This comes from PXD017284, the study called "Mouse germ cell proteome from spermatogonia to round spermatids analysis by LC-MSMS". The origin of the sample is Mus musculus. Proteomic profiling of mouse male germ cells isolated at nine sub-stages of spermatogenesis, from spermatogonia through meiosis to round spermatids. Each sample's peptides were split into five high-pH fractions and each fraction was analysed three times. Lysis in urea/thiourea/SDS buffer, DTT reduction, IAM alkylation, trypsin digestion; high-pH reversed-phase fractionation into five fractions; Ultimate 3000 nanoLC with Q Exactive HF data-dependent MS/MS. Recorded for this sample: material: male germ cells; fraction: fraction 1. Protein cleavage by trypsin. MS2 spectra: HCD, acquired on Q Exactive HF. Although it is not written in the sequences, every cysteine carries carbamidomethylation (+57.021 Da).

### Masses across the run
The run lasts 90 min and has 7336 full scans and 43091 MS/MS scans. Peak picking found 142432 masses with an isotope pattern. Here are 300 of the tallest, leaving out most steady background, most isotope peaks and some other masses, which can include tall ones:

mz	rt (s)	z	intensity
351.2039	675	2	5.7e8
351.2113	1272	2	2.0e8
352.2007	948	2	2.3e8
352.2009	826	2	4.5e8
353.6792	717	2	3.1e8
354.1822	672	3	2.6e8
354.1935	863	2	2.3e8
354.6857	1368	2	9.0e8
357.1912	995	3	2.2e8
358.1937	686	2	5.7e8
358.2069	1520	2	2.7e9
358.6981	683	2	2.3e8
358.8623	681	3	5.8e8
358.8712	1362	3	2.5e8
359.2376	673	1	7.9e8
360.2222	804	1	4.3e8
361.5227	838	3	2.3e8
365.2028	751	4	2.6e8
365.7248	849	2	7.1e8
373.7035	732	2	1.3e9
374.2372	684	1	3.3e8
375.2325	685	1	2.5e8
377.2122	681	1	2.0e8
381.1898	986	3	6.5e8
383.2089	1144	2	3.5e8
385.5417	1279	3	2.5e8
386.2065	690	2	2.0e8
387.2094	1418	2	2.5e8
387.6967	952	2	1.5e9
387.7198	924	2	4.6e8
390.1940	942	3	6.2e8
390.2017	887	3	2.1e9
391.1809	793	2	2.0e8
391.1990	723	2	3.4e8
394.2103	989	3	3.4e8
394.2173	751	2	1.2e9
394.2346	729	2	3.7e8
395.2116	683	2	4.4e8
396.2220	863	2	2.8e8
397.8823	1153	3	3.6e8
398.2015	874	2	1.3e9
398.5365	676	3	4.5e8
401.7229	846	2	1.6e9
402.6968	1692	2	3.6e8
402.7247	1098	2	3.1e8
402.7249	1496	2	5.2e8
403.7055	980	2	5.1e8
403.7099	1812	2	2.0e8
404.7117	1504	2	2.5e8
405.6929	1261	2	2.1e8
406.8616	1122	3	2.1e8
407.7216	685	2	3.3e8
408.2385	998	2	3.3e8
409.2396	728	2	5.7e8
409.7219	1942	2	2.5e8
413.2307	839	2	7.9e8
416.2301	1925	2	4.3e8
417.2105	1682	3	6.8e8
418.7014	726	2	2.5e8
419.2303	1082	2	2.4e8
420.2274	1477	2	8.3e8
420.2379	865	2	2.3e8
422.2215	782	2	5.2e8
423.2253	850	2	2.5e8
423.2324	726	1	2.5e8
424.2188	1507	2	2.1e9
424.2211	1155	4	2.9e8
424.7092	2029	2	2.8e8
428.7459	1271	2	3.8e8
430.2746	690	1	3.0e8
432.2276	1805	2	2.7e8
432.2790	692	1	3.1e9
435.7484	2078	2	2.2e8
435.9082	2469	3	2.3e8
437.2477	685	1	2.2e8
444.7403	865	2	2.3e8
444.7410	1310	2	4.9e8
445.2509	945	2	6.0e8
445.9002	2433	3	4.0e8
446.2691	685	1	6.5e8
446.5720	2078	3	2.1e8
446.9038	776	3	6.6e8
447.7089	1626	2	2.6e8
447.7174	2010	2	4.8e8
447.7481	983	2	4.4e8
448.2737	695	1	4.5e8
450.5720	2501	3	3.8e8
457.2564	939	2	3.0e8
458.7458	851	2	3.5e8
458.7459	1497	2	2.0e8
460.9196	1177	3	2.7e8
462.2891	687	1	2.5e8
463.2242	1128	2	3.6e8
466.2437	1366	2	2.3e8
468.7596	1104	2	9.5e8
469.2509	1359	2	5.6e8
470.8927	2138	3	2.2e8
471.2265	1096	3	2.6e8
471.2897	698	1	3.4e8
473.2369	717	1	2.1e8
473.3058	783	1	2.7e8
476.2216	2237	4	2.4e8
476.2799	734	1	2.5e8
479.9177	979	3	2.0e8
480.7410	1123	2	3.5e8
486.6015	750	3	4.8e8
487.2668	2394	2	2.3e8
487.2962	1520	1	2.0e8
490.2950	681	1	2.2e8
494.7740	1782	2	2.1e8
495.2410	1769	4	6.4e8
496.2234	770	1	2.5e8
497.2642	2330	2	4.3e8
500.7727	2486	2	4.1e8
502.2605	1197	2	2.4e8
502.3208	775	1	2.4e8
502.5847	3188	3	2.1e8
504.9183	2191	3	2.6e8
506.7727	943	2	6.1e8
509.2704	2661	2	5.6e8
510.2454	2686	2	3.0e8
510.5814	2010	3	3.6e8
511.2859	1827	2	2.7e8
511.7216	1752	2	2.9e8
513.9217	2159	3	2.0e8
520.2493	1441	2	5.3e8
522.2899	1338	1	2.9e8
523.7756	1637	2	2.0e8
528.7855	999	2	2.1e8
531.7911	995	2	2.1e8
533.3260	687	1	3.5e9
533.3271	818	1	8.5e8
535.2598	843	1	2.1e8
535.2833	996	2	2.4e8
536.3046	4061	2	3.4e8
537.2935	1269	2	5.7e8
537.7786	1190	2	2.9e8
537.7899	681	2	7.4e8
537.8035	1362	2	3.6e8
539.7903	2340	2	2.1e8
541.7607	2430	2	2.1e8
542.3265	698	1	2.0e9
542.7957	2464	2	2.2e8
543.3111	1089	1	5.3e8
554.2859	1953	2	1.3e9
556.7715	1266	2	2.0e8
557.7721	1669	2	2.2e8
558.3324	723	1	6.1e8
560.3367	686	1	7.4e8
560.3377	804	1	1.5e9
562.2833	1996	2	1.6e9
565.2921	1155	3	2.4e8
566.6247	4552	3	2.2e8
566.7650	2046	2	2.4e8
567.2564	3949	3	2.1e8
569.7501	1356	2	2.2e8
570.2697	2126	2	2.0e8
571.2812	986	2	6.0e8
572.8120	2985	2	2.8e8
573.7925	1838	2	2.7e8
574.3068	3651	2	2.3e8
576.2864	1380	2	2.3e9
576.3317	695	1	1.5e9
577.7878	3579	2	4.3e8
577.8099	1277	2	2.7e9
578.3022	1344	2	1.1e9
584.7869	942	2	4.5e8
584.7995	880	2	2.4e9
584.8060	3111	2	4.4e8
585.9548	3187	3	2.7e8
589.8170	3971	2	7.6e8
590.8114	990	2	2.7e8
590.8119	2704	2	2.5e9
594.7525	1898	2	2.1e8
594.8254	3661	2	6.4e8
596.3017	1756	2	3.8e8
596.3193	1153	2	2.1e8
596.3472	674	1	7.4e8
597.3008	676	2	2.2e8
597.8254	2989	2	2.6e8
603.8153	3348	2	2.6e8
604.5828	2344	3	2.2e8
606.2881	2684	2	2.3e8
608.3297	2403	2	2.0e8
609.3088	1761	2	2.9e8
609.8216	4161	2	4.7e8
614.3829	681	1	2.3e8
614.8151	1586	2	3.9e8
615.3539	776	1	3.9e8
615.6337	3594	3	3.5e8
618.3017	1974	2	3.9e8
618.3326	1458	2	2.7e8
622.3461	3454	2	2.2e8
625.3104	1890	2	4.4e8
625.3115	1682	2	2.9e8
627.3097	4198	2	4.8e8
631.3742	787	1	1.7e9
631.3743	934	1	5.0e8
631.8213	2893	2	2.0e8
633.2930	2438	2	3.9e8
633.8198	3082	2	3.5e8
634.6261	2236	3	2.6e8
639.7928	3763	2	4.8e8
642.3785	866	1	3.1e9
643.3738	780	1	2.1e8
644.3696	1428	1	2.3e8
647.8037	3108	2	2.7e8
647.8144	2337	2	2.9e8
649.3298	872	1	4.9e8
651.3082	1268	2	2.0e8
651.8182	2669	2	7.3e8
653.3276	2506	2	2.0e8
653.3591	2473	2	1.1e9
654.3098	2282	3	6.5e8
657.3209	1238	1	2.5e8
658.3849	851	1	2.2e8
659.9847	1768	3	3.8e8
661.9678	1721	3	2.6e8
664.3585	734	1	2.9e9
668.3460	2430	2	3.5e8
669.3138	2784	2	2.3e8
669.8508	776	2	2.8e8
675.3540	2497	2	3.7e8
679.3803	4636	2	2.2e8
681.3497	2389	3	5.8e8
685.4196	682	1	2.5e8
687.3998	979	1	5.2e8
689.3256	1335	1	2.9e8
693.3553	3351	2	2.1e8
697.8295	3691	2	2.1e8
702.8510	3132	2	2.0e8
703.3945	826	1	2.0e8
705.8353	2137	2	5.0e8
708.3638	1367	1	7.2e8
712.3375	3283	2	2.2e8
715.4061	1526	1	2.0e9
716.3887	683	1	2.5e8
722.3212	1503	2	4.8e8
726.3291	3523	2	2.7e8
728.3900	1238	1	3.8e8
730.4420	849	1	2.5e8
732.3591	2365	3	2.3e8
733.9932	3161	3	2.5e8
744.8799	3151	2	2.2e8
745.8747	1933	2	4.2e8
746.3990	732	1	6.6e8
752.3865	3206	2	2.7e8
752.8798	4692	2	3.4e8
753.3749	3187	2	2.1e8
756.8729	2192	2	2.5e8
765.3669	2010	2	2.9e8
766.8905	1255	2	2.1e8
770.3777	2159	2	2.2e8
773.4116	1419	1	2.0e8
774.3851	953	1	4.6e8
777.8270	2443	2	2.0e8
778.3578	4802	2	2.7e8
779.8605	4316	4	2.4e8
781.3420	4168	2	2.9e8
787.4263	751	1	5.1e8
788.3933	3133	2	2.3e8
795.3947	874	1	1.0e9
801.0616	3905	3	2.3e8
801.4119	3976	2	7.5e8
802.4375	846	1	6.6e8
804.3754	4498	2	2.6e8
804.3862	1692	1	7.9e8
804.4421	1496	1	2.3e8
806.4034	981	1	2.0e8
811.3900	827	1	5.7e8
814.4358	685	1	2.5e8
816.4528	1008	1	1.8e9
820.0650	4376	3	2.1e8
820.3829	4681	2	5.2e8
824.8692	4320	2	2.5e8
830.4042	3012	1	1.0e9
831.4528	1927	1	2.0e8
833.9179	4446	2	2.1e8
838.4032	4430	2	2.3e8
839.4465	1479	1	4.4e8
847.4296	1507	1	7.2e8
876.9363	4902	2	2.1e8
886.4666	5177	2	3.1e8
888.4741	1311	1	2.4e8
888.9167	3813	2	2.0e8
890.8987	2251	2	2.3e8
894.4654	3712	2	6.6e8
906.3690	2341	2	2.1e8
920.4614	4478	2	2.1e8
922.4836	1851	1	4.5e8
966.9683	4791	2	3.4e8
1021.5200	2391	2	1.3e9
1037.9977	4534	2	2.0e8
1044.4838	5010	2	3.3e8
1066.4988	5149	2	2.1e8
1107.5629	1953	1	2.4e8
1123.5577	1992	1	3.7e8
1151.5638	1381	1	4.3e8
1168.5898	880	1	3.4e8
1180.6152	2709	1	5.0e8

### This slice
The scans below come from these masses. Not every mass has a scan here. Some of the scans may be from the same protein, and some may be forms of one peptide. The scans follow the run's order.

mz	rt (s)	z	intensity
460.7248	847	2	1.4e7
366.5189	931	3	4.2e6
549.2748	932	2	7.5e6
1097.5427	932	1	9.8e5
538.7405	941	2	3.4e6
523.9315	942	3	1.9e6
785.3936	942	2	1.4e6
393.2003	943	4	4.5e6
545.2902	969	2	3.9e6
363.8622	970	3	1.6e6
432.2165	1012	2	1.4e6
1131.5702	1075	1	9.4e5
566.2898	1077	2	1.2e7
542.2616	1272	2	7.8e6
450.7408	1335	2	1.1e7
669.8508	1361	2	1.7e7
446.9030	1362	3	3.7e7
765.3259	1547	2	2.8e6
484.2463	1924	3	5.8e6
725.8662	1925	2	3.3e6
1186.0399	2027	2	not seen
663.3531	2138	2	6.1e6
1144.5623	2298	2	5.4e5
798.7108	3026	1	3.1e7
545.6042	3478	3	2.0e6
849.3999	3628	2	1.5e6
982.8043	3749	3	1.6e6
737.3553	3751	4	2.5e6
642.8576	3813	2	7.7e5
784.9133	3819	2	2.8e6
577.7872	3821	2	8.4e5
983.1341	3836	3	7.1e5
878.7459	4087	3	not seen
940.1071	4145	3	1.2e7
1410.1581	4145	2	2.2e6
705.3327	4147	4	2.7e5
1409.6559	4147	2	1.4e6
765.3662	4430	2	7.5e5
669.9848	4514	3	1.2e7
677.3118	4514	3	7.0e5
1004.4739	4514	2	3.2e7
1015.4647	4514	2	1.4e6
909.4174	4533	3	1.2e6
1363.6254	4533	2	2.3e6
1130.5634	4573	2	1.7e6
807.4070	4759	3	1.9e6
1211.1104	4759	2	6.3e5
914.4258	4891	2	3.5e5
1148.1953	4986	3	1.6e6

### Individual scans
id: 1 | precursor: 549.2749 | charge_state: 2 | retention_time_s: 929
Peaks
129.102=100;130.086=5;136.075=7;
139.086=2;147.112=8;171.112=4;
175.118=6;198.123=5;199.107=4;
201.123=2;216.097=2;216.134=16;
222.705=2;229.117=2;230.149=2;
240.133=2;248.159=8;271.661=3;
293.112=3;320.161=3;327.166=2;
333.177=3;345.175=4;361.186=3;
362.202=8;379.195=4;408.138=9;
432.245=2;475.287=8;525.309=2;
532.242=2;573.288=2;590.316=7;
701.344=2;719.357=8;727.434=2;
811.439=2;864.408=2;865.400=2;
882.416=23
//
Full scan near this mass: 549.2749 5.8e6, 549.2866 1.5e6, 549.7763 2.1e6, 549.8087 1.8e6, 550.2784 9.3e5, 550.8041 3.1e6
Annotation: 129.10: y1-H2O, 882.42: y7, 216.13: b2, 408.14: YED internal, 362.20: y3, 719.36: y6, 475.29: y4, 248.16: y2, 147.11: y1, 590.32: y5, 136.08: immonium Y, 130.09: y1-NH3, 198.12: b2-H2O, 379.20: b3, 345.18: y3-NH3, 199.11: b2-NH3, 293.11: YE internal, 361.19: b3-H2O, 201.12: DL-CO internal, 864.41: y7-H2O, 865.40: y7-NH3, 216.10: NT internal, 701.34: y6-H2O, 573.29: y5-NH3, 230.15: y2-H2O, 229.12: DL internal
Leading candidate: SKYEDLNTK
ID confidence: almost certain

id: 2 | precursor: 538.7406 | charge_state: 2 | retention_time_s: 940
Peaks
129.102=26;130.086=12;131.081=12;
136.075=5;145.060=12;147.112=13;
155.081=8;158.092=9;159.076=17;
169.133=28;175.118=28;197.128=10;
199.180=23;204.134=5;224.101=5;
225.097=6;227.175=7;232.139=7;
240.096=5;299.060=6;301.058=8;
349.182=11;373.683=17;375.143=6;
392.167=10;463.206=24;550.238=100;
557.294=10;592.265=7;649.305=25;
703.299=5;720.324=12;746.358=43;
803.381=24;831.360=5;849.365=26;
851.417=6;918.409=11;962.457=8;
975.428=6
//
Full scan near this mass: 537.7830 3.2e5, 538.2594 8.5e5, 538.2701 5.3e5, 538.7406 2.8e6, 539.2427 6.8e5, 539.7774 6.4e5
Annotation: 550.24: y5, 746.36: y7, 175.12: y1, 169.13: PV-CO internal, 649.31: y6, 463.21: y4, 803.38: y8, 373.68: y7²⁺, 159.08: b2, 131.08: a2, 918.41: y9, 392.17: y3, 197.13: PV internal, 158.09: y1-NH3, 155.08: GP internal, 232.14: y2, 375.14: y3-NH3, 975.43: y10
Leading candidate: TGN[+0.9840]GPVSACGR
ID confidence: almost certain

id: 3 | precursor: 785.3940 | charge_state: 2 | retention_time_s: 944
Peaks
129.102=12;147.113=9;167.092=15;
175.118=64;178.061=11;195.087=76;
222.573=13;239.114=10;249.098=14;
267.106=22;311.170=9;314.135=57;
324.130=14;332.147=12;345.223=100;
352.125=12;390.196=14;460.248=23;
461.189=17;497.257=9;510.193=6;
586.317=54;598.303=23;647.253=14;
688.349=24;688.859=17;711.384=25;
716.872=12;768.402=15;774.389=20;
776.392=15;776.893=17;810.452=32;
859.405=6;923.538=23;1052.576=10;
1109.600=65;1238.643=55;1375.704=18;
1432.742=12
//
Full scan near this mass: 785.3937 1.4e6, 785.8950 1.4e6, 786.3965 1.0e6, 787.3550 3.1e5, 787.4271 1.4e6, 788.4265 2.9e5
Annotation: 195.09: b2, 1109.60: y10, 175.12: y1, 314.14: b3-H2O, 1238.64: y11, 810.45: y7, 711.38: y6, 688.35: y12²⁺, 923.54: y8, 598.30: y5, 267.11: HE internal, 1375.70: y12, 776.89: precursor-NH3²⁺, 461.19: b4, 776.39: precursor-H2O²⁺, 167.09: a2, 249.10: HE-H2O internal, 324.13: GHE internal, 647.25: b6, 716.87: y13²⁺, 332.15: b3, 1432.74: y13, 239.11: HE-CO internal, 1052.58: y9, 497.26: y4, 859.41: b8
Leading candidate: HGHEGEIVITGQHR
ID confidence: almost certain

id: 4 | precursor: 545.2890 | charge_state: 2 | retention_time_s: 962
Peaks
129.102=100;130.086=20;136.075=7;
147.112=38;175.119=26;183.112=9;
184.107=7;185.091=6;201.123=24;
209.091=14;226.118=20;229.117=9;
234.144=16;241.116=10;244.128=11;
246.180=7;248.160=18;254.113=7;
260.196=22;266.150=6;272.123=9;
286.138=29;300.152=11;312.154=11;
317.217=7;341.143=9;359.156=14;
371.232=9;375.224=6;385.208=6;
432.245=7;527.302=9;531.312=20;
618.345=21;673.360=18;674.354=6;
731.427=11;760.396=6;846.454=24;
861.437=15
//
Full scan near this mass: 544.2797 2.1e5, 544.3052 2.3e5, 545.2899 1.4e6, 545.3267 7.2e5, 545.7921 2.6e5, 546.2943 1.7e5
Annotation: 129.10: y1-H2O, 147.11: y1, 846.45: y8, 618.35: y6, 531.31: y5, 226.12: b2-H2O, 130.09: y1-NH3, 248.16: y2, 359.16: b3, 731.43: y7, 244.13: b2, 272.12: SPS internal, 341.14: b3-H2O, 254.11: SPS-H2O internal, 385.21: ISPS internal
Leading candidate: DKDISPSVTK
ID confidence: almost certain

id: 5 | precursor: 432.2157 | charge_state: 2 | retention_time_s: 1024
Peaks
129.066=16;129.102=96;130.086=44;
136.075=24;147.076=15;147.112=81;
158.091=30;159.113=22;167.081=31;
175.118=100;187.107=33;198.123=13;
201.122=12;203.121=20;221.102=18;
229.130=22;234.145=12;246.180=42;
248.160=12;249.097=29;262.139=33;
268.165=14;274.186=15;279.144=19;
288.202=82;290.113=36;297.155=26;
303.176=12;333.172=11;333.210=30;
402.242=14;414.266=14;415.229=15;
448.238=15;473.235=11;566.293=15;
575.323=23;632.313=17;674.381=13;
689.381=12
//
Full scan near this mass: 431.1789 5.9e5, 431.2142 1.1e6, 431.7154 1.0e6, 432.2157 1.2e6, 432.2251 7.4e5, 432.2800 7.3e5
Annotation: no ion series assigned
Leading candidate: unknown

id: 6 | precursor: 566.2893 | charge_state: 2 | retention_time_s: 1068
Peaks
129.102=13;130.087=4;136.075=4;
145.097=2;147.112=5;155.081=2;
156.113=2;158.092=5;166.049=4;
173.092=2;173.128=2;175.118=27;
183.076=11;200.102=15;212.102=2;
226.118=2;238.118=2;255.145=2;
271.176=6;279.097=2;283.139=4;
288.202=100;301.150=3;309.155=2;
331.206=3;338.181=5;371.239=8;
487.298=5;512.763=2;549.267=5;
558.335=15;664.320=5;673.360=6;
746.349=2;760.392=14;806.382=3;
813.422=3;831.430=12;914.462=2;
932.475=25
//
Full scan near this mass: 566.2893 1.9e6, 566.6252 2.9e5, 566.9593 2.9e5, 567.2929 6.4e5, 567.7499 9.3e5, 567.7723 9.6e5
Annotation: 175.12: y1, 932.48: y10, 200.10: b2, 558.34: y6, 760.39: y8, 831.43: y9, 183.08: b2-NH3, 673.36: y7, 487.30: y5, 158.09: y1-NH3, 283.14: b3-H2O, 331.21: y3, 301.15: b3, 813.42: y9-H2O, 145.10: TA-CO internal, 155.08: TA-H2O internal, 173.09: TA internal, 914.46: y10-H2O
Leading candidate: AQTASDAGVGVR
ID confidence: almost certain

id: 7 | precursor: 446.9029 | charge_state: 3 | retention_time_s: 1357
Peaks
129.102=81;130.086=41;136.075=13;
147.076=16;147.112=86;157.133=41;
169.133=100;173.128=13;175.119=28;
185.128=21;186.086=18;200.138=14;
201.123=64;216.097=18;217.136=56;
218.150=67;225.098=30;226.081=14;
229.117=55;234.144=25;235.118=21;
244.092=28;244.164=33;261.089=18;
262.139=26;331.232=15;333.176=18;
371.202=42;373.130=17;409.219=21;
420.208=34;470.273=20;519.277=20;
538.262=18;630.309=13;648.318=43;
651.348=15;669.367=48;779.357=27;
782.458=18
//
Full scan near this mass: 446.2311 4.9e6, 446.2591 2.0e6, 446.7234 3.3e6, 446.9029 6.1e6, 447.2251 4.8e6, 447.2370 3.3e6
Annotation: 147.11: y1, 129.10: y1-H2O, 669.37: y6, 371.20: y3, 157.13: a2, 130.09: y1-NH3, 234.14: y2, 185.13: b2, 470.27: y4, 782.46: y7, 651.35: y6-H2O
Leading candidate: LANEEIAQVHSK
ID confidence: almost certain
Probable co-eluting peptide: LMEVSADK, charge 2, m/z 446.72; its peaks: 262.14: y2, 333.18: y3, 420.21: y4, 519.28: y5, 648.32: y6, 779.36: y7

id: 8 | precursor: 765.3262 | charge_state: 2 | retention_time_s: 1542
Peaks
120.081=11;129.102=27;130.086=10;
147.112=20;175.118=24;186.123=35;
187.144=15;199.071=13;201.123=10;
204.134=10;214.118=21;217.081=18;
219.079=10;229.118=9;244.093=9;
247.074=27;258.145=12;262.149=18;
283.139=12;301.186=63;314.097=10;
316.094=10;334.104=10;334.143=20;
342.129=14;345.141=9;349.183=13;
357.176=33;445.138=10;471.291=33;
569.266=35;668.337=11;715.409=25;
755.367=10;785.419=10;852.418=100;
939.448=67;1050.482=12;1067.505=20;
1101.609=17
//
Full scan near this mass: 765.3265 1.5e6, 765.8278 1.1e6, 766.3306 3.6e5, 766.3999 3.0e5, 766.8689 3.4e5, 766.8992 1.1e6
Annotation: 852.42: y8, 939.45: y9, 569.27: y5, 247.07: b2, 175.12: y1, 1067.51: y10, 217.08: SE internal, 262.15: y2, 199.07: SE-H2O internal, 349.18: y3, 1050.48: y10-NH3, 668.34: y6, 755.37: y7, 334.10: b3, 445.14: b4-H2O, 316.09: b3-H2O, 219.08: a2, 345.14: SEQ internal
Leading candidate: MDSEQSPSVGYSSR
ID confidence: almost certain

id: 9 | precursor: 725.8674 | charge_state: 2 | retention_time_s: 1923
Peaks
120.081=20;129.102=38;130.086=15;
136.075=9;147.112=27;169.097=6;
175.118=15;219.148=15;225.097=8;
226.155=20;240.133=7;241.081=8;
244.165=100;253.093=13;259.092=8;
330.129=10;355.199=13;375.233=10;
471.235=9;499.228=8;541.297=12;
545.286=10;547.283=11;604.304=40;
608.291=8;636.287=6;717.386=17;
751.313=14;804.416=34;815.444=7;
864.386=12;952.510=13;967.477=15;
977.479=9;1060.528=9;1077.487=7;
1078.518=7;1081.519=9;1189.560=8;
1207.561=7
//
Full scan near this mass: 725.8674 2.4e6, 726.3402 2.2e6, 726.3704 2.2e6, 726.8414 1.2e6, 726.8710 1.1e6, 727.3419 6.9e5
Annotation: 244.17: y2, 129.10: y1-H2O, 147.11: y1, 226.16: y2-H2O, 120.08: immonium F, 219.15: a2, 130.09: y1-NH3, 751.31: b6, 355.20: y3-H2O, 952.51: y8, 253.09: DH internal, 864.39: b7, 545.29: y9²⁺, 1060.53: b9-H2O, 471.24: a4, 977.48: b8, 1189.56: b10-H2O, 225.10: DH-CO internal, 499.23: b4, 608.29: a5, 1207.56: b10, 815.44: y7, 1078.52: b9, 636.29: b5
Leading candidate: FVDHHDLLTEPK
ID confidence: almost certain
Probable co-eluting peptide: EGPSNYSIGPTSSR, charge 2, m/z 726.34; its peaks: 175.12: y1, 547.28: y5, 604.30: y6, 717.39: y7, 804.42: y8, 967.48: y9, 1081.52: y10

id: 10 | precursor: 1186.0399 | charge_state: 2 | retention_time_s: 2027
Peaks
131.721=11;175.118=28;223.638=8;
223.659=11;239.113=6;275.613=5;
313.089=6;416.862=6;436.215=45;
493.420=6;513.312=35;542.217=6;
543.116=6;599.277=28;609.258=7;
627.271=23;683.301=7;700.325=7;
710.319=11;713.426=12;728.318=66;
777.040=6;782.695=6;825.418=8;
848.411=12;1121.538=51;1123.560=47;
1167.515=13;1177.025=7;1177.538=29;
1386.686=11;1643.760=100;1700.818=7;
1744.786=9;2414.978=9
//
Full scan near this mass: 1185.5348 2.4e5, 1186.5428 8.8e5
Annotation: 1643.76: y15, 728.32: b7, 513.31: y4, 175.12: y1, 599.28: a6, 627.27: b6, 713.43: y6, 1386.69: y13, 700.33: a7, 609.26: b6-H2O, 1177.03: precursor-H2O²⁺, 239.11: HT internal
Leading candidate: SVSESHTPCPSESTGDTVPLQR
ID confidence: highly likely

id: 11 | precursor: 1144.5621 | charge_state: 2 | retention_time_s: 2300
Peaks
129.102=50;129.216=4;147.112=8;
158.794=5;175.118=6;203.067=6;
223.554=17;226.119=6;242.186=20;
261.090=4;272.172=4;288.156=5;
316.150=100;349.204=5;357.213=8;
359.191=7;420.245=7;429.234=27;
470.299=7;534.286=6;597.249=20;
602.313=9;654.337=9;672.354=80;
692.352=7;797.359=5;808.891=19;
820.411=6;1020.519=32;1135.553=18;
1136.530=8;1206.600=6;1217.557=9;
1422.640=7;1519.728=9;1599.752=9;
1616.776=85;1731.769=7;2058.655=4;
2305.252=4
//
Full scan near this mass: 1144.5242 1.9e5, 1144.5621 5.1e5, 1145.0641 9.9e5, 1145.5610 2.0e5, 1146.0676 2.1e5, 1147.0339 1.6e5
Annotation: 316.15: b3, 1616.78: y16, 672.35: b6, 129.10: y1-H2O, 1020.52: y10, 429.23: b4, 597.25: PPSEAN[+0.9840] internal, 242.19: LK internal, 808.89: y16²⁺, 1135.55: y11, 654.34: b6-H2O, 1519.73: y15, 1599.75: y16-NH3, 357.21: LKD internal, 147.11: y1, 1136.53: b11-NH3, 470.30: DILK internal, 420.25: y4, 1731.77: y17, 692.35: y7, 534.29: y5, 820.41: y8, 1206.60: y12, 203.07: b2, 288.16: a3, 349.20: y3
Leading candidate: SDILKDPPSEAN[+0.9840]SIQSANATTK
ID confidence: almost certain

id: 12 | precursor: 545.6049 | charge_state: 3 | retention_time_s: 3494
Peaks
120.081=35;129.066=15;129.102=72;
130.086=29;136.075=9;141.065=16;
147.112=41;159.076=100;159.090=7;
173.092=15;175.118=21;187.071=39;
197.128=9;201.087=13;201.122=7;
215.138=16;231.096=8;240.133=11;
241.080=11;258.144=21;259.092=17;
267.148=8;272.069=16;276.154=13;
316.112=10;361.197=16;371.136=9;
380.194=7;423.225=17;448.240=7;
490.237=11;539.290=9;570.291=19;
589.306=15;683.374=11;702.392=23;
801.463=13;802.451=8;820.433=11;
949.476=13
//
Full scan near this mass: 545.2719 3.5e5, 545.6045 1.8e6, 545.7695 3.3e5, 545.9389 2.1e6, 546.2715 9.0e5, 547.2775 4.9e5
Annotation: 159.08: a2, 129.10: y1-H2O, 147.11: y1, 187.07: b2, 120.08: immonium F, 130.09: y1-NH3, 258.14: y2-H2O, 570.29: y4, 259.09: EE internal, 423.23: y3, 173.09: AE-CO internal, 201.09: AE internal, 949.48: y7, 276.15: y2, 241.08: EE-H2O internal, 820.43: y6, 683.37: y5, 316.11: b3, 539.29: y8²⁺, 231.10: EE-CO internal, 380.19: EHL internal
Leading candidate: DAEEIKEHLFFEK
ID confidence: almost certain

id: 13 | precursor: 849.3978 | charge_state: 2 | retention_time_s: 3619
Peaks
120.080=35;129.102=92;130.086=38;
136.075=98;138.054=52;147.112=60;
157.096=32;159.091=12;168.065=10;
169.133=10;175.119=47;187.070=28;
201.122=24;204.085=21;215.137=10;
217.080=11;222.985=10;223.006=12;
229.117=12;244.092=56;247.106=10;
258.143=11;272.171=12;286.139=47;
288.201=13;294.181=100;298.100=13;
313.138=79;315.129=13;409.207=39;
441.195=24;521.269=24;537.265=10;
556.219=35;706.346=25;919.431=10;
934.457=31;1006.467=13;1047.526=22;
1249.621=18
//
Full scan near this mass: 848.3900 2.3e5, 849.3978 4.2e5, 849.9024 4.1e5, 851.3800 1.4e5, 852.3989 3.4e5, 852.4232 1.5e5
Annotation: 136.08: immonium Y, 129.10: a2, 147.11: y1, 286.14: b3, 130.09: y1-NH3, 157.10: b2, 934.46: y8, 187.07: GE internal, 706.35: y6, 521.27: y4, 201.12: DL-CO internal, 159.09: immonium W, 229.12: DL internal, 258.14: a3
Leading candidate: VGEYSDLEVNASWTK
ID confidence: almost certain

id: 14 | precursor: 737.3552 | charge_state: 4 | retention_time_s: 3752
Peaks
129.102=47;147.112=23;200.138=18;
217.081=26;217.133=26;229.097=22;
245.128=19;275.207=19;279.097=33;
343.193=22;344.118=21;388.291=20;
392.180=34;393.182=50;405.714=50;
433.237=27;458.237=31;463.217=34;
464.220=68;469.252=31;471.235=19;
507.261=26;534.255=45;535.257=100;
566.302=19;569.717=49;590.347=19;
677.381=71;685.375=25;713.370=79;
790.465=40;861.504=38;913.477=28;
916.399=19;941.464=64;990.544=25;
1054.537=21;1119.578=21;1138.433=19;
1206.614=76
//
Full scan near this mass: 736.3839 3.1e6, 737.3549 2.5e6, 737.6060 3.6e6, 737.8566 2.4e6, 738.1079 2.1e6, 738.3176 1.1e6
Annotation: 713.37: b6, 1206.61: y11, 677.38: y6, 941.46: b8, 405.71: b7²⁺, 129.10: y1-H2O, 790.47: y7, 861.50: y8, 469.25: b4, 217.08: SE internal, 217.13: PF-CO internal, 685.38: a6, 990.54: y9, 147.11: y1, 1054.54: b9, 344.12: NND internal, 1119.58: y10, 388.29: y3, 245.13: PF internal, 471.24: b8²⁺, 590.35: y5, 275.21: y2, 566.30: b5
Leading candidate: SPQRPFPMIDENNDVSEEALSSDIKK
ID confidence: almost certain

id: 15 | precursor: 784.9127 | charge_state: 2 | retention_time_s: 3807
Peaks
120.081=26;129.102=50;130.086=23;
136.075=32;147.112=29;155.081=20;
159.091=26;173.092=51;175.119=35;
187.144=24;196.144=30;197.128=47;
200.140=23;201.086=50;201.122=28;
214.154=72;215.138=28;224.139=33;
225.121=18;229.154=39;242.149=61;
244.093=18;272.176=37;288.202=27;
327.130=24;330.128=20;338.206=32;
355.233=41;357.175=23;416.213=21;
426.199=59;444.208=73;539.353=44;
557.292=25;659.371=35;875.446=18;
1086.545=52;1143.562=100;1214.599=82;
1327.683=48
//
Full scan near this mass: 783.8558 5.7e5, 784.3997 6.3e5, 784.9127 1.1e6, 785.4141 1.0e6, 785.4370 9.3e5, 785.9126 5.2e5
Annotation: 1143.56: y10, 1214.60: y11, 444.21: NTDL internal, 214.15: a2, 242.15: b2, 1086.55: y9, 1327.68: y12, 355.23: b3, 659.37: y5, 175.12: y1, 224.14: b2-H2O, 338.21: b3-NH3, 288.20: y2, 155.08: GP internal, 225.12: b2-NH3, 875.45: y7
Leading candidate: QLLAGPNTDLEELR
ID confidence: almost certain

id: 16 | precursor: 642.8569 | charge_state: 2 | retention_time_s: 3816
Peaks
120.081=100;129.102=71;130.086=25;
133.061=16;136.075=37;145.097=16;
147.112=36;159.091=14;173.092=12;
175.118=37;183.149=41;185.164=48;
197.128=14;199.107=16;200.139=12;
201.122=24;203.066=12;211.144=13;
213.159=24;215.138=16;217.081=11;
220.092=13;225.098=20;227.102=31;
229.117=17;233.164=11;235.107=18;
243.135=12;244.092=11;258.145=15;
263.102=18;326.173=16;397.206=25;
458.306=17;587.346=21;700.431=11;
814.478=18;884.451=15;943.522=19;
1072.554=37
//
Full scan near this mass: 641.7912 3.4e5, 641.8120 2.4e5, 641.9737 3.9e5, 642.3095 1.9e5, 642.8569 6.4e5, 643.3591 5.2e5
Annotation: 185.16: a2, 1072.55: y9, 175.12: y1, 213.16: b2, 587.35: y5, 943.52: y8, 814.48: y7, 458.31: y4, 700.43: y6
Leading candidate: VLEENLEAIVR
ID confidence: almost certain

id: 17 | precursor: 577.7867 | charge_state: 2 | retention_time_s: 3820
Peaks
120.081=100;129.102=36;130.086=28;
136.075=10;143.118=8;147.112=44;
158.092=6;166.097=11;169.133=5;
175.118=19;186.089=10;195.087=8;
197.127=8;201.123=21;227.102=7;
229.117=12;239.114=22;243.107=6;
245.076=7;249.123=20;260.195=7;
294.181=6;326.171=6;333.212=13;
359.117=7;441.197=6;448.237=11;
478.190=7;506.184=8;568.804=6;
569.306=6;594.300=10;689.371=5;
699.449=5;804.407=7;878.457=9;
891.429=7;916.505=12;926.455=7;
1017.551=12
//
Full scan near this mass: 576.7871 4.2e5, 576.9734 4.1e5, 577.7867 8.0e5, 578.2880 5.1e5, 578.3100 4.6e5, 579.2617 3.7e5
Annotation: 120.08: immonium F, 147.11: y1, 129.10: y1-H2O, 130.09: y1-NH3, 201.12: a2, 229.12: b2, 926.46: y7, 245.08: DE internal, 294.18: y2, 326.17: y5²⁺
Leading candidate: VEFQDELFK
ID confidence: almost certain
Probable co-eluting peptide: HTLNQIDSVK, charge 2, m/z 577.81; its peaks: 239.11: b2, 333.21: y3, 448.24: y4, 594.30: b5, 916.51: y8, 1017.55: y9

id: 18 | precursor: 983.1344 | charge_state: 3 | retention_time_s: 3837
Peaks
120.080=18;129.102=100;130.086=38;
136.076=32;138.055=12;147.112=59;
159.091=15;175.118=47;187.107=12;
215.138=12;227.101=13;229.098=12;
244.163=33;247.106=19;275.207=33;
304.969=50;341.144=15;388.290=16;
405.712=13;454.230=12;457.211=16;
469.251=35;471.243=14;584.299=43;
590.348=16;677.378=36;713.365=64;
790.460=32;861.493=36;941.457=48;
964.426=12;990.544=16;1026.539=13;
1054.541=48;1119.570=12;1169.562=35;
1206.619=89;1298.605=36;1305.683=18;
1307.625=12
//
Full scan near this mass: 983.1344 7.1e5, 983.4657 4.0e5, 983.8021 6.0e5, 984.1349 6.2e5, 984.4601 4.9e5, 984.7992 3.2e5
Annotation: 129.10: y1-H2O, 1206.62: y11, 713.37: b6, 147.11: y1, 1054.54: b9, 941.46: b8, 130.09: y1-NH3, 861.49: y8, 677.38: y6, 1298.61: b11, 1169.56: b10, 469.25: b4, 275.21: y2, 790.46: y7, 120.08: immonium F, 1305.68: y12, 457.21: PMID internal, 590.35: y5, 990.54: y9, 388.29: y3, 471.24: b8²⁺, 405.71: b7²⁺, 1119.57: y10, 229.10: PM internal, 187.11: VS internal
Leading candidate: SPQRPFPMIDENN[+0.9840]DVSEEALSSDIKK
ID confidence: about even
Next best: SPQRPFPMIDEN[+0.9840]NDVSEEALSSDIKK [less likely]; SPQRPFPMIDENNDVSEEALSSDIKK selected as M+1 [less likely]
A deamidated peptide is hard to tell from a heavier isotope of the unmodified one.

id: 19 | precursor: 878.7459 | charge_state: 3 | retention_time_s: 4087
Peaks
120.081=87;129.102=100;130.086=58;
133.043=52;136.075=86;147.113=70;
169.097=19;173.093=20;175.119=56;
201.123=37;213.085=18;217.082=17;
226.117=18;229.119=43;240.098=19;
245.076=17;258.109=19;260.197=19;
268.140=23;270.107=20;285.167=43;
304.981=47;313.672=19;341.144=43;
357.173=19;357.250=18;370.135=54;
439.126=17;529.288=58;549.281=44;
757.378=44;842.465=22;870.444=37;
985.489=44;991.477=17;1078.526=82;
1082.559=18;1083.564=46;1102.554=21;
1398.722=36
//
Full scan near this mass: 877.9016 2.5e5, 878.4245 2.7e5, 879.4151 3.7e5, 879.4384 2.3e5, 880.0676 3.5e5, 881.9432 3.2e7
Annotation: 129.10: y1-H2O, 120.08: immonium F, 1078.53: y10, 147.11: y1, 529.29: b4, 130.09: y1-NH3, 985.49: b8, 549.28: y5, 757.38: b6, 285.17: b2, 268.14: b2-NH3, 260.20: y2, 313.67: b5²⁺, 991.48: y9
Leading candidate: QRPFPMIDENNDVSEEALSSDIK
ID confidence: highly likely

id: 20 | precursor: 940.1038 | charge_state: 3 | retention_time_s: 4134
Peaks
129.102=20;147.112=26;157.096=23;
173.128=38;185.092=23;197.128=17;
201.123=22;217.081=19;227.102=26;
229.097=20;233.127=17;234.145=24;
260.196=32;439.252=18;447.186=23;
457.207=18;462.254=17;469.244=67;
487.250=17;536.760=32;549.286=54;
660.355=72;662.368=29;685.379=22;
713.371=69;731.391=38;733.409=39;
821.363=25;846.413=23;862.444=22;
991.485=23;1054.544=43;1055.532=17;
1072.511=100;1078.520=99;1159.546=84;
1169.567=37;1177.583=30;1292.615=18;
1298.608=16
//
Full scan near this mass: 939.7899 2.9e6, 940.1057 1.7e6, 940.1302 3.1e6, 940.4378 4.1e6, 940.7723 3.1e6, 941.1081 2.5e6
Against scan 14, this peptide measures about 128.10 Da lighter. Recurring here: scan 14's b4, b6, b9 and y1. Shifted by that mass: scan 14's y3 to 260.20 (y2 here), y5 to 462.25 (y4 here), y6 to 549.29 (y5 here), y7 to 662.37 (y6 here), y8 to 733.41 (y7 here).
Annotation: 1078.52: y10, 713.37: b6, 469.24: b4, 549.29: y5, 1054.54: b9, 733.41: y7, 173.13: LS-CO internal, 1169.57: b10, 260.20: y2, 1177.58: y11, 662.37: y6, 147.11: y1, 821.36: b14²⁺, 185.09: b2, 991.49: y9, 157.10: a2, 201.12: LS internal, 862.44: y8, 685.38: a6, 229.10: PM internal, 129.10: y1-H2O, 217.08: SE internal, 457.21: PMID internal, 1292.62: y12, 487.25: y9-H2O²⁺, 462.25: y4, 1298.61: b11
Leading candidate: SPQRPFPMIDENNDVSEEALSSDIK
ID confidence: almost certain

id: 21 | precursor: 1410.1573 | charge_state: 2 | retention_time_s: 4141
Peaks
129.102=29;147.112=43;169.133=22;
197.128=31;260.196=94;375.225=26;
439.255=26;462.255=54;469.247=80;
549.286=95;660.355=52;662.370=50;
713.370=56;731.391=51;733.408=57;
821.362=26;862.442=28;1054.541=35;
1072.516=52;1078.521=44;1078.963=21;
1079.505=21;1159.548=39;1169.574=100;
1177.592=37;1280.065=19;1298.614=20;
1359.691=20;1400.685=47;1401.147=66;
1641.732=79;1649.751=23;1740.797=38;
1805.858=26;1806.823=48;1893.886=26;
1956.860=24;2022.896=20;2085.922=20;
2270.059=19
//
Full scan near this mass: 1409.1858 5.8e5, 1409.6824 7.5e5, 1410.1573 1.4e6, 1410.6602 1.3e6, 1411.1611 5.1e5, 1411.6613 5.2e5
Annotation: 1169.57: b10, 549.29: y5, 260.20: y2, 469.25: b4, 1641.73: b14, 1401.15: precursor-NH3²⁺, 733.41: y7, 713.37: b6, 462.26: y4, 662.37: y6, 1078.52: y10, 147.11: y1, 1740.80: b15, 1177.59: y11, 1054.54: b9, 129.10: y1-H2O, 862.44: y8, 821.36: b14²⁺, 375.23: y3, 1956.86: b17, 1649.75: y15, 1298.61: b11, 2085.92: b18, 2270.06: b20, 1280.07: b23²⁺
Leading candidate: SPQRPFPMIDENNDVSEEALSSDIK selected as M+1
ID confidence: almost certain

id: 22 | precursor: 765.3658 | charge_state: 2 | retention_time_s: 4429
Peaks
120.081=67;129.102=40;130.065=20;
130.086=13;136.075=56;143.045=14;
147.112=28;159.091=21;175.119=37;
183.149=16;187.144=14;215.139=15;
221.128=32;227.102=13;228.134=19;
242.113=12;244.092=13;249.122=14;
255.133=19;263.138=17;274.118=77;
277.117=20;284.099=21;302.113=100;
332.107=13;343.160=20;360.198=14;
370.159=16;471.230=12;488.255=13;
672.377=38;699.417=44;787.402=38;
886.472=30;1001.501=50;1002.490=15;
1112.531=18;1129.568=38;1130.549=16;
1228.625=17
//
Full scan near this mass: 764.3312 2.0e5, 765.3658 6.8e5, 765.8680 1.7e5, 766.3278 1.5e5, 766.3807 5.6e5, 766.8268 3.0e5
Annotation: 302.11: b2, 274.12: a2, 1001.50: y10, 787.40: y8, 672.38: y7, 175.12: y1, 886.47: y9, 284.10: b2-H2O, 159.09: immonium W, 343.16: VQD internal, 228.13: VQ internal, 1112.53: y11-NH3, 1228.63: y12, 360.20: y4, 244.09: QD internal, 488.26: y5, 471.23: y5-NH3
Leading candidate: DWVQDVDALQAGGR
ID confidence: almost certain

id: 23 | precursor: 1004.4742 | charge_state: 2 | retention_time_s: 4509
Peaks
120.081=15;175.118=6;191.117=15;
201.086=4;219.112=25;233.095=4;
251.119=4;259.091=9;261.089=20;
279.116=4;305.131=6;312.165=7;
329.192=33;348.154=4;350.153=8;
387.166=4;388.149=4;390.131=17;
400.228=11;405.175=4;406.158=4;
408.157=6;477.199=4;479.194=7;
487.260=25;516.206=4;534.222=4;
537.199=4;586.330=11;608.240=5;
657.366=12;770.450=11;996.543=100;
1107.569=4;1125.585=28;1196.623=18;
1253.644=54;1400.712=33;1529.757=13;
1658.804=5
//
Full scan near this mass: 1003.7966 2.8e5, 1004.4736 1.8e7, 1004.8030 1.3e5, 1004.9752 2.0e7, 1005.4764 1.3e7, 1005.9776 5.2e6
Annotation: 996.54: y10, 1253.64: y13, 329.19: y3, 1400.71: y14, 1125.59: y11, 487.26: y5, 219.11: b2, 261.09: ME internal, 1196.62: y12, 390.13: MEE internal, 120.08: immonium F, 191.12: a2, 1529.76: y15, 657.37: y7, 586.33: y6, 400.23: y4, 770.45: y8, 259.09: EE internal, 350.15: b3, 479.19: b4, 312.17: y3-NH3, 175.12: y1, 408.16: FME internal, 608.24: b5, 1658.80: y16, 537.20: FMEE internal, 279.12: FM internal, 1107.57: y11-H2O, 251.12: FM-CO internal, 233.10: ME-CO internal, 201.09: AE internal, 405.18: EFGA internal, 406.16: EEF internal, 388.15: EEF-H2O internal
Leading candidate: AFMEEFGAEPELAVSAPGR
ID confidence: almost certain

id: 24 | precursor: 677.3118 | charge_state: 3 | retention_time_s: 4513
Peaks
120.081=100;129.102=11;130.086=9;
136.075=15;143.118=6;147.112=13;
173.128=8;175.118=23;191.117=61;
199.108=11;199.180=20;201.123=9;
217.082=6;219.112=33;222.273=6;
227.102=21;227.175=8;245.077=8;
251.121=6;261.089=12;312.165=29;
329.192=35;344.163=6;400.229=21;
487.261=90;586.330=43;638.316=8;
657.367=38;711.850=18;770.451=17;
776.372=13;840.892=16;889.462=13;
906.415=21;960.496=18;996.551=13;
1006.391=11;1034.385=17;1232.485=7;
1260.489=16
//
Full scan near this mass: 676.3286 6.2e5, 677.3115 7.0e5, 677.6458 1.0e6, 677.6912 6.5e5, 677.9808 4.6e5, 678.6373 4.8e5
Relative to scan 23, the neutral mass is about 21.98 Da heavier. Recurring here: scan 23's y1, y3, y4, y5, y6, y7, y8 and y10.
Annotation: 120.08: immonium F, 487.26: y5, 191.12: a2, 586.33: y6, 657.37: y7, 329.19: y3, 219.11: b2, 312.17: y3-NH3, 175.12: y1, 906.42: y17²⁺, 400.23: y4, 227.10: PE internal, 711.85: y14²⁺, 1034.39: b9, 770.45: y8, 1260.49: b11, 840.89: y16²⁺, 996.55: y10, 776.37: y15²⁺, 261.09: ME internal, 199.11: PE-CO internal, 1006.39: a9, 638.32: y13²⁺, 1232.49: a11
Leading candidate: AFMEEFGAEPELAVSAPGR and a sodium ion in place of a proton (+21.982 Da), position not fixed by the fragments
ID confidence: highly likely

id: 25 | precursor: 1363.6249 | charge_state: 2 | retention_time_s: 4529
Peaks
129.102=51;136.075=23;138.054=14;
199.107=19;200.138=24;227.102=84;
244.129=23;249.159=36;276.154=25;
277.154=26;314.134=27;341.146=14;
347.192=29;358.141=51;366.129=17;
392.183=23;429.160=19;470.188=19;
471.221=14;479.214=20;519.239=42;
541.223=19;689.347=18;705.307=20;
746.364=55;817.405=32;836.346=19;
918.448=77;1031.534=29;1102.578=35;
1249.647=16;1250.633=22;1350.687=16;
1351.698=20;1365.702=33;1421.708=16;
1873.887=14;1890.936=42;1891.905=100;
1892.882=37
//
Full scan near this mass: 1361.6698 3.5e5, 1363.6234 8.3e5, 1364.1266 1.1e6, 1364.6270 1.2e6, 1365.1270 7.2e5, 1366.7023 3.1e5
Annotation: 227.10: PE internal, 918.45: y10, 746.36: y8, 358.14: PEM internal, 519.24: y5, 249.16: a2, 1102.58: y12, 817.41: y9, 347.19: y3, 1031.53: y11, 314.13: SPE internal, 277.15: b2, 276.15: y2, 200.14: AK internal, 392.18: b3, 136.08: immonium Y, 705.31: b6, 1351.70: y14 13C, 479.21: b4, 836.35: b7, 429.16: DSPE internal, 541.22: PENEA internal, 199.11: PE-CO internal, 470.19: PENE internal, 689.35: y7, 366.13: YDS internal, 1350.69: y14, 1249.65: y13, 1421.71: y15, 341.15: PEN internal, 1873.89: y19-NH3
Leading candidate: IYDSPEMPENEATFAITAGGIGDAKE
ID confidence: almost certain

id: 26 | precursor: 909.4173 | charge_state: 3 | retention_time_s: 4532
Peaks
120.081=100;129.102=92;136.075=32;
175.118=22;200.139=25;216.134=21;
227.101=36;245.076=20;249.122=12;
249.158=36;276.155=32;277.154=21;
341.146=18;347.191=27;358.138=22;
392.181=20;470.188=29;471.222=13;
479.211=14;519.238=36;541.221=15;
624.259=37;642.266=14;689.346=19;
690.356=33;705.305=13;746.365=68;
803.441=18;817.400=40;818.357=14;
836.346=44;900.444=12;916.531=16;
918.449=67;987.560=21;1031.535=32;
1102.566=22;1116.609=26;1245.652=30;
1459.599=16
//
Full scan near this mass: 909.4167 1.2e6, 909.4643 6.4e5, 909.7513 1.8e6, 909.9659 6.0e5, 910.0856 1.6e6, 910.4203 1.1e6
The same neutral mass as scan 25, in a different charge state and at about the same time. The peaks in common include that scan's y3, y5, y7, y8, y9, y10, y11 and y12.
Annotation: 120.08: immonium F, 746.37: y8, 918.45: y10, 836.35: b7, 817.40: y9, 249.16: a2, 519.24: y5, 227.10: PE internal, 276.16: y2, 136.08: immonium Y, 1031.54: y11, 470.19: PENE internal, 347.19: y3, 200.14: AK internal, 1102.57: y12, 277.15: b2, 392.18: b3, 689.35: y7, 341.15: PEN internal, 1459.60: b13-H2O, 541.22: PENEA internal, 479.21: b4, 642.27: PENEAT internal, 705.31: b6, 249.12: TF internal, 900.44: y10-H2O
Leading candidate: IYDSPEMPENEATFAITAGGIGDAKE
ID confidence: almost certain

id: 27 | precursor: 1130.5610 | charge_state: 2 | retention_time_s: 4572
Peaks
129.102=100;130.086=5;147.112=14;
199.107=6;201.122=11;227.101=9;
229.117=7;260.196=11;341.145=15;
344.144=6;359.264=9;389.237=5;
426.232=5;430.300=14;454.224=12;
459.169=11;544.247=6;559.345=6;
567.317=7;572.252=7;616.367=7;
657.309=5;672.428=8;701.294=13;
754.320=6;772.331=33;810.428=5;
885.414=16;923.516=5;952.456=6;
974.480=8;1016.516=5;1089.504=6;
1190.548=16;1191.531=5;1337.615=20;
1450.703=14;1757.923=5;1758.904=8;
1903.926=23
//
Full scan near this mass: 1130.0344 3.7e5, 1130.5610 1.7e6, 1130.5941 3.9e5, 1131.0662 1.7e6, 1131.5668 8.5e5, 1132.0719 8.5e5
Annotation: 129.10: y1-H2O, 1903.93: y16, 1337.62: y11, 1190.55: y10, 341.15: PEN internal, 147.11: y1, 1450.70: y12, 201.12: a2, 260.20: y2, 974.48: y8, 616.37: y5, 229.12: b2, 1089.50: y9, 952.46: y16²⁺, 810.43: b7, 130.09: y1-NH3, 1016.52: y17²⁺, 923.52: b8, 389.24: y3
Leading candidate: DLKPENLLFTDENDNLEIK
ID confidence: almost certain

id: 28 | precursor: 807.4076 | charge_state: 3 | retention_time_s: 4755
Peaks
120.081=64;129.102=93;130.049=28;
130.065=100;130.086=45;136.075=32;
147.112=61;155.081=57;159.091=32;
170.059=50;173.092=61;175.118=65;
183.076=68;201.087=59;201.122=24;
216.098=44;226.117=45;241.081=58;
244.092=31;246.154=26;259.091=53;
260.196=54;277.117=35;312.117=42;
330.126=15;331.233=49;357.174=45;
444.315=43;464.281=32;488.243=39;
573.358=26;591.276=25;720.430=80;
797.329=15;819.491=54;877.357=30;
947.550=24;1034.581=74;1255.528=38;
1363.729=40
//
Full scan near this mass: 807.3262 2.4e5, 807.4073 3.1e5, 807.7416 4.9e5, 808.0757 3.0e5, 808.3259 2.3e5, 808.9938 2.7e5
Annotation: 129.10: y1-H2O, 720.43: y6, 1034.58: y9, 183.08: b2-H2O, 120.08: immonium F, 147.11: y1, 173.09: a2, 201.09: b2, 241.08: EE-H2O internal, 819.49: y7, 260.20: y2, 259.09: EE internal, 331.23: y3, 130.09: y1-NH3, 357.17: ENL internal, 216.10: SQ internal, 444.32: y4, 312.12: b3-H2O, 1363.73: y12, 1255.53: b11-H2O, 277.12: FE internal, 244.09: EN internal, 573.36: y5, 201.12: IS internal, 947.55: y8, 330.13: b3, 797.33: b7-H2O
Leading candidate: EAEEENLNKSEISQVFEIALK
ID confidence: almost certain

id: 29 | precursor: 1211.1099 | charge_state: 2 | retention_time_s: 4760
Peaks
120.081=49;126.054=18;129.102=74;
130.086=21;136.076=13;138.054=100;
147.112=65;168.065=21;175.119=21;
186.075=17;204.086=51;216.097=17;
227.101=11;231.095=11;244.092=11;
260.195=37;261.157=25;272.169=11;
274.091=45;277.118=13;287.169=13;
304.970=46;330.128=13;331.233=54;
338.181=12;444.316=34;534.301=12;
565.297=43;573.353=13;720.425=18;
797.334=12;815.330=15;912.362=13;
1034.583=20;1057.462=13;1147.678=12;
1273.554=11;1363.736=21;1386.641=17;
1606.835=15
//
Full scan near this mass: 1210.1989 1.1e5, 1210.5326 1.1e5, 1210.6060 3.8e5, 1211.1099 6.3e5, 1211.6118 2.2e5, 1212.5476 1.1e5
Annotation: 129.10: y1-H2O, 147.11: y1, 331.23: y3, 120.08: immonium F, 260.20: y2, 444.32: y4, 1363.74: y12, 130.09: y1-NH3, 1034.58: y9, 720.43: y6, 216.10: SQ internal, 1386.64: b12, 815.33: b7, 1057.46: b9, 330.13: b3, 277.12: FE internal, 912.36: b8-NH3, 573.35: y5, 797.33: b7-H2O, 1147.68: y10, 1273.55: b11, 244.09: EN internal
Leading candidate: EAEEENLNKSEISQVFEIALK selected as M+1
ID confidence: almost certain

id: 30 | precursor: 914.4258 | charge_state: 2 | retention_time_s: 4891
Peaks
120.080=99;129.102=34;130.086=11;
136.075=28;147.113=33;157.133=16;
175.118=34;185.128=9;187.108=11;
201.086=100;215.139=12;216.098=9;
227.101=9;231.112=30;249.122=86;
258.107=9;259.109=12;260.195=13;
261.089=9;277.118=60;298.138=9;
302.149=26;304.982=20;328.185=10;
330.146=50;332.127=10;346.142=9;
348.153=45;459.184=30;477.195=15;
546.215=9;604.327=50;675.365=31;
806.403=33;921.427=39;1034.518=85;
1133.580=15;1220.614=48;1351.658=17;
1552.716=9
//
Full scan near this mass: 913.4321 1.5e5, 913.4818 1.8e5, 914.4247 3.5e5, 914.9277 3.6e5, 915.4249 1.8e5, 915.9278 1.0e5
Annotation: 201.09: AE internal, 120.08: immonium F, 249.12: a2, 1034.52: y9, 277.12: b2, 604.33: y5, 330.15: b3-H2O, 1220.61: y11, 348.15: b3, 921.43: y8, 129.10: y1-H2O, 806.40: y7, 147.11: y1, 675.37: y6, 459.18: b4-H2O, 1351.66: y12, 477.20: b4, 1133.58: y10, 260.20: y2, 259.11: b2-H2O, 187.11: SV internal, 130.09: y1-NH3, 328.19: VLD internal, 332.13: AEM internal, 258.11: QE internal, 216.10: SQ internal, 261.09: EM internal
Leading candidate: EFAEMSVLDMASQELK
ID confidence: almost certain

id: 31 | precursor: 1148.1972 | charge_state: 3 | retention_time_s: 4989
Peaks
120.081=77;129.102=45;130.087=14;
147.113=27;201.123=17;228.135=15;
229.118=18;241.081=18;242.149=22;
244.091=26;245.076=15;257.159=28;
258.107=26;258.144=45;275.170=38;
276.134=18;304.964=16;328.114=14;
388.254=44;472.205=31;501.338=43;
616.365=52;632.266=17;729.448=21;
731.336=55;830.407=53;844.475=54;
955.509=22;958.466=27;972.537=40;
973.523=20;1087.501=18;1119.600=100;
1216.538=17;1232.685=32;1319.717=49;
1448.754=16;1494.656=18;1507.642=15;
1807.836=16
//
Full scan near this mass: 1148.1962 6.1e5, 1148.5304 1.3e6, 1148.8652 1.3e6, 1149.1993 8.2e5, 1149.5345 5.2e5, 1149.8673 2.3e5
Annotation: 1119.60: y9, 120.08: immonium F, 731.34: b6, 844.48: y7, 830.41: b7, 616.37: y5, 1319.72: y11, 129.10: y1-H2O, 258.14: y2-NH3, 388.25: y3, 501.34: y4, 972.54: y8, 275.17: y2, 1232.69: y10, 472.21: EDQV internal, 257.16: y2-H2O, 147.11: y1, 958.47: b8, 244.09: DQ internal, 258.11: QE internal, 955.51: y8-NH3, 242.15: LQ internal, 729.45: y6, 1087.50: b9, 229.12: DI internal, 276.13: FQ internal, 1216.54: b10, 632.27: b5, 201.12: SL internal, 1807.84: y15, 1448.75: y12, 228.14: QV internal, 245.08: ED internal, 130.09: y1-NH3
Leading candidate: MKEDQVVQEESGFQDDEESLFQDIDLLQK
ID confidence: almost certain

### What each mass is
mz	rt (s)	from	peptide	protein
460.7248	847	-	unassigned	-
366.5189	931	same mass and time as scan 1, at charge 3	SKYEDLNTK	Tacc3
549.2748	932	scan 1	SKYEDLNTK	Tacc3
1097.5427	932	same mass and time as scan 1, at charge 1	SKYEDLNTK	Tacc3
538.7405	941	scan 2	TGN[+0.9840]GPVSACGR	Stau1
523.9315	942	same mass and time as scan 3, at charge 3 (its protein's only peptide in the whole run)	HGHEGEIVITGQHR	Ascc1 (rests on one peptide)
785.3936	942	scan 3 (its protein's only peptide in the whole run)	HGHEGEIVITGQHR	Ascc1 (rests on one peptide)
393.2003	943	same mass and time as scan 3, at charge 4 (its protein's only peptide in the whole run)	HGHEGEIVITGQHR	Ascc1 (rests on one peptide)
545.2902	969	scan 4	DKDISPSVTK	Rybp
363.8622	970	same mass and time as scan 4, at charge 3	DKDISPSVTK	Rybp
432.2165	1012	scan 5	unassigned	-
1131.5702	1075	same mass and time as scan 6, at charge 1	AQTASDAGVGVR	Dicer1
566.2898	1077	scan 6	AQTASDAGVGVR	Dicer1
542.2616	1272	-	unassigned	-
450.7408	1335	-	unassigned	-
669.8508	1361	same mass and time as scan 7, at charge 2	LANEEIAQVHSK	Tacc3
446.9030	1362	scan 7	LANEEIAQVHSK	Tacc3
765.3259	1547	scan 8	MDSEQSPSVGYSSR	Dicer1
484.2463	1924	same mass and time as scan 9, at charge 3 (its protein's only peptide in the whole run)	FVDHHDLLTEPK	Meioc (rests on one peptide)
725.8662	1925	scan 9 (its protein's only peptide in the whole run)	FVDHHDLLTEPK	Meioc (rests on one peptide)
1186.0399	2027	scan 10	SVSESHTPCPSESTGDTVPLQR	Tbc1d22a
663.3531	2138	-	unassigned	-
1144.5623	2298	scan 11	SDILKDPPSEAN[+0.9840]SIQSANATTK	Rybp
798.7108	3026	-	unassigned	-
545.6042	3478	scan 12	DAEEIKEHLFFEK	Rps6ka5
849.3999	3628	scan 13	VGEYSDLEVNASWTK	Dicer1
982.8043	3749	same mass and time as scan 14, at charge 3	SPQRPFPMIDENNDVSEEALSSDIKK	Swi5 (or a close relative)
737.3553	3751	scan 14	SPQRPFPMIDENNDVSEEALSSDIKK	Swi5 (or a close relative)
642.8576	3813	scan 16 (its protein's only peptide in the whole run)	VLEENLEAIVR	Talpid3 (rests on one peptide)
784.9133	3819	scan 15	QLLAGPNTDLEELR	Tbc1d22a
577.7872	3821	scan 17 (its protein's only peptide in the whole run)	VEFQDELFK	Topaz1 (rests on one peptide)
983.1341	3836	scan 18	SPQRPFPMIDENN[+0.9840]DVSEEALSSDIKK (uncertain)	Swi5 (or a close relative)
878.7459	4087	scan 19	QRPFPMIDENNDVSEEALSSDIK	Swi5 (or a close relative)
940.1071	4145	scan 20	SPQRPFPMIDENNDVSEEALSSDIK	Swi5 (or a close relative)
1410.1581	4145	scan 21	SPQRPFPMIDENNDVSEEALSSDIK selected as M+1	Swi5 (or a close relative)
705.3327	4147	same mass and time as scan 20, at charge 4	SPQRPFPMIDENNDVSEEALSSDIK	Swi5 (or a close relative)
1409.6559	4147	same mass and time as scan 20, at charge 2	SPQRPFPMIDENNDVSEEALSSDIK	Swi5 (or a close relative)
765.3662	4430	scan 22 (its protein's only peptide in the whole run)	DWVQDVDALQAGGR	Kdm5b (rests on one peptide)
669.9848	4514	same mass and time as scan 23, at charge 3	AFMEEFGAEPELAVSAPGR	Galk1
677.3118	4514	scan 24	AFMEEFGAEPELAVSAPGR, carrying a sodium ion in place of a proton (+21.982 Da) at an undetermined site	Galk1
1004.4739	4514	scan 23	AFMEEFGAEPELAVSAPGR	Galk1
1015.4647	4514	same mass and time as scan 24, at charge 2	AFMEEFGAEPELAVSAPGR with a sodium ion in place of a proton (+21.982 Da); the site is not settled	Galk1
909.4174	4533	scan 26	IYDSPEMPENEATFAITAGGIGDAKE	Dmc1
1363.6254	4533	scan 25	IYDSPEMPENEATFAITAGGIGDAKE	Dmc1
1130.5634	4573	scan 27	DLKPENLLFTDENDNLEIK	Rps6ka5
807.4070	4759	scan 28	EAEEENLNKSEISQVFEIALK	Stau1
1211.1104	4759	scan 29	EAEEENLNKSEISQVFEIALK selected as M+1	Stau1
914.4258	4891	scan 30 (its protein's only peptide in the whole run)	EFAEMSVLDMASQELK	Tceanc (rests on one peptide)
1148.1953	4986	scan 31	MKEDQVVQEESGFQDDEESLFQDIDLLQK	Dmc1

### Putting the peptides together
- Scans 1 and 7: 2 peptides of Transforming acidic coiled-coil-containing protein 3 (Tacc3, Q9JJ11). These scans cover residues 450-458 and 570-581 of its 631 residues.
- Scans 2, 28 and 29: 2 peptides of Double-stranded RNA-binding protein Staufen homolog 1 (Stau1, Q9Z108). These scans cover residues 87-107 and 476-486 of its 487 residues.
- Scans 4 and 11: 2 peptides of RING1 and YY1-binding protein (Rybp, Q8CCI5). These scans cover residues 95-104 and 115-136 of its 228 residues.
- Scans 6, 8 and 13: 3 peptides of Endoribonuclease Dicer (Dicer1, Q8R418). These scans cover residues 121-135, 1072-1083 and 1275-1288 of its 1916 residues.
- Scans 10 and 15: 2 peptides of TBC1 domain family member 22A (Tbc1d22a, Q8R5A6). These scans cover residues 142-163 and 202-215 of its 516 residues.
- Scans 12 and 27: 2 peptides of Ribosomal protein S6 kinase alpha-5 (Rps6ka5, Q8C050). These scans cover residues 307-319 and 608-626 of its 863 residues.
- Scans 14, 18, 19, 20 and 21: 3 peptides of Isoform 2 of DNA repair protein SWI5 homolog (Swi5, Q8K3D3-2). These scans cover residues 26-51 of its 121 residues. Each could also come from a close relative.
- Scans 25, 26 and 31: 2 peptides of Meiotic recombination protein DMC1/LIM15 homolog (Dmc1, Q61880). These scans cover residues 1-29 and 315-340 of its 340 residues.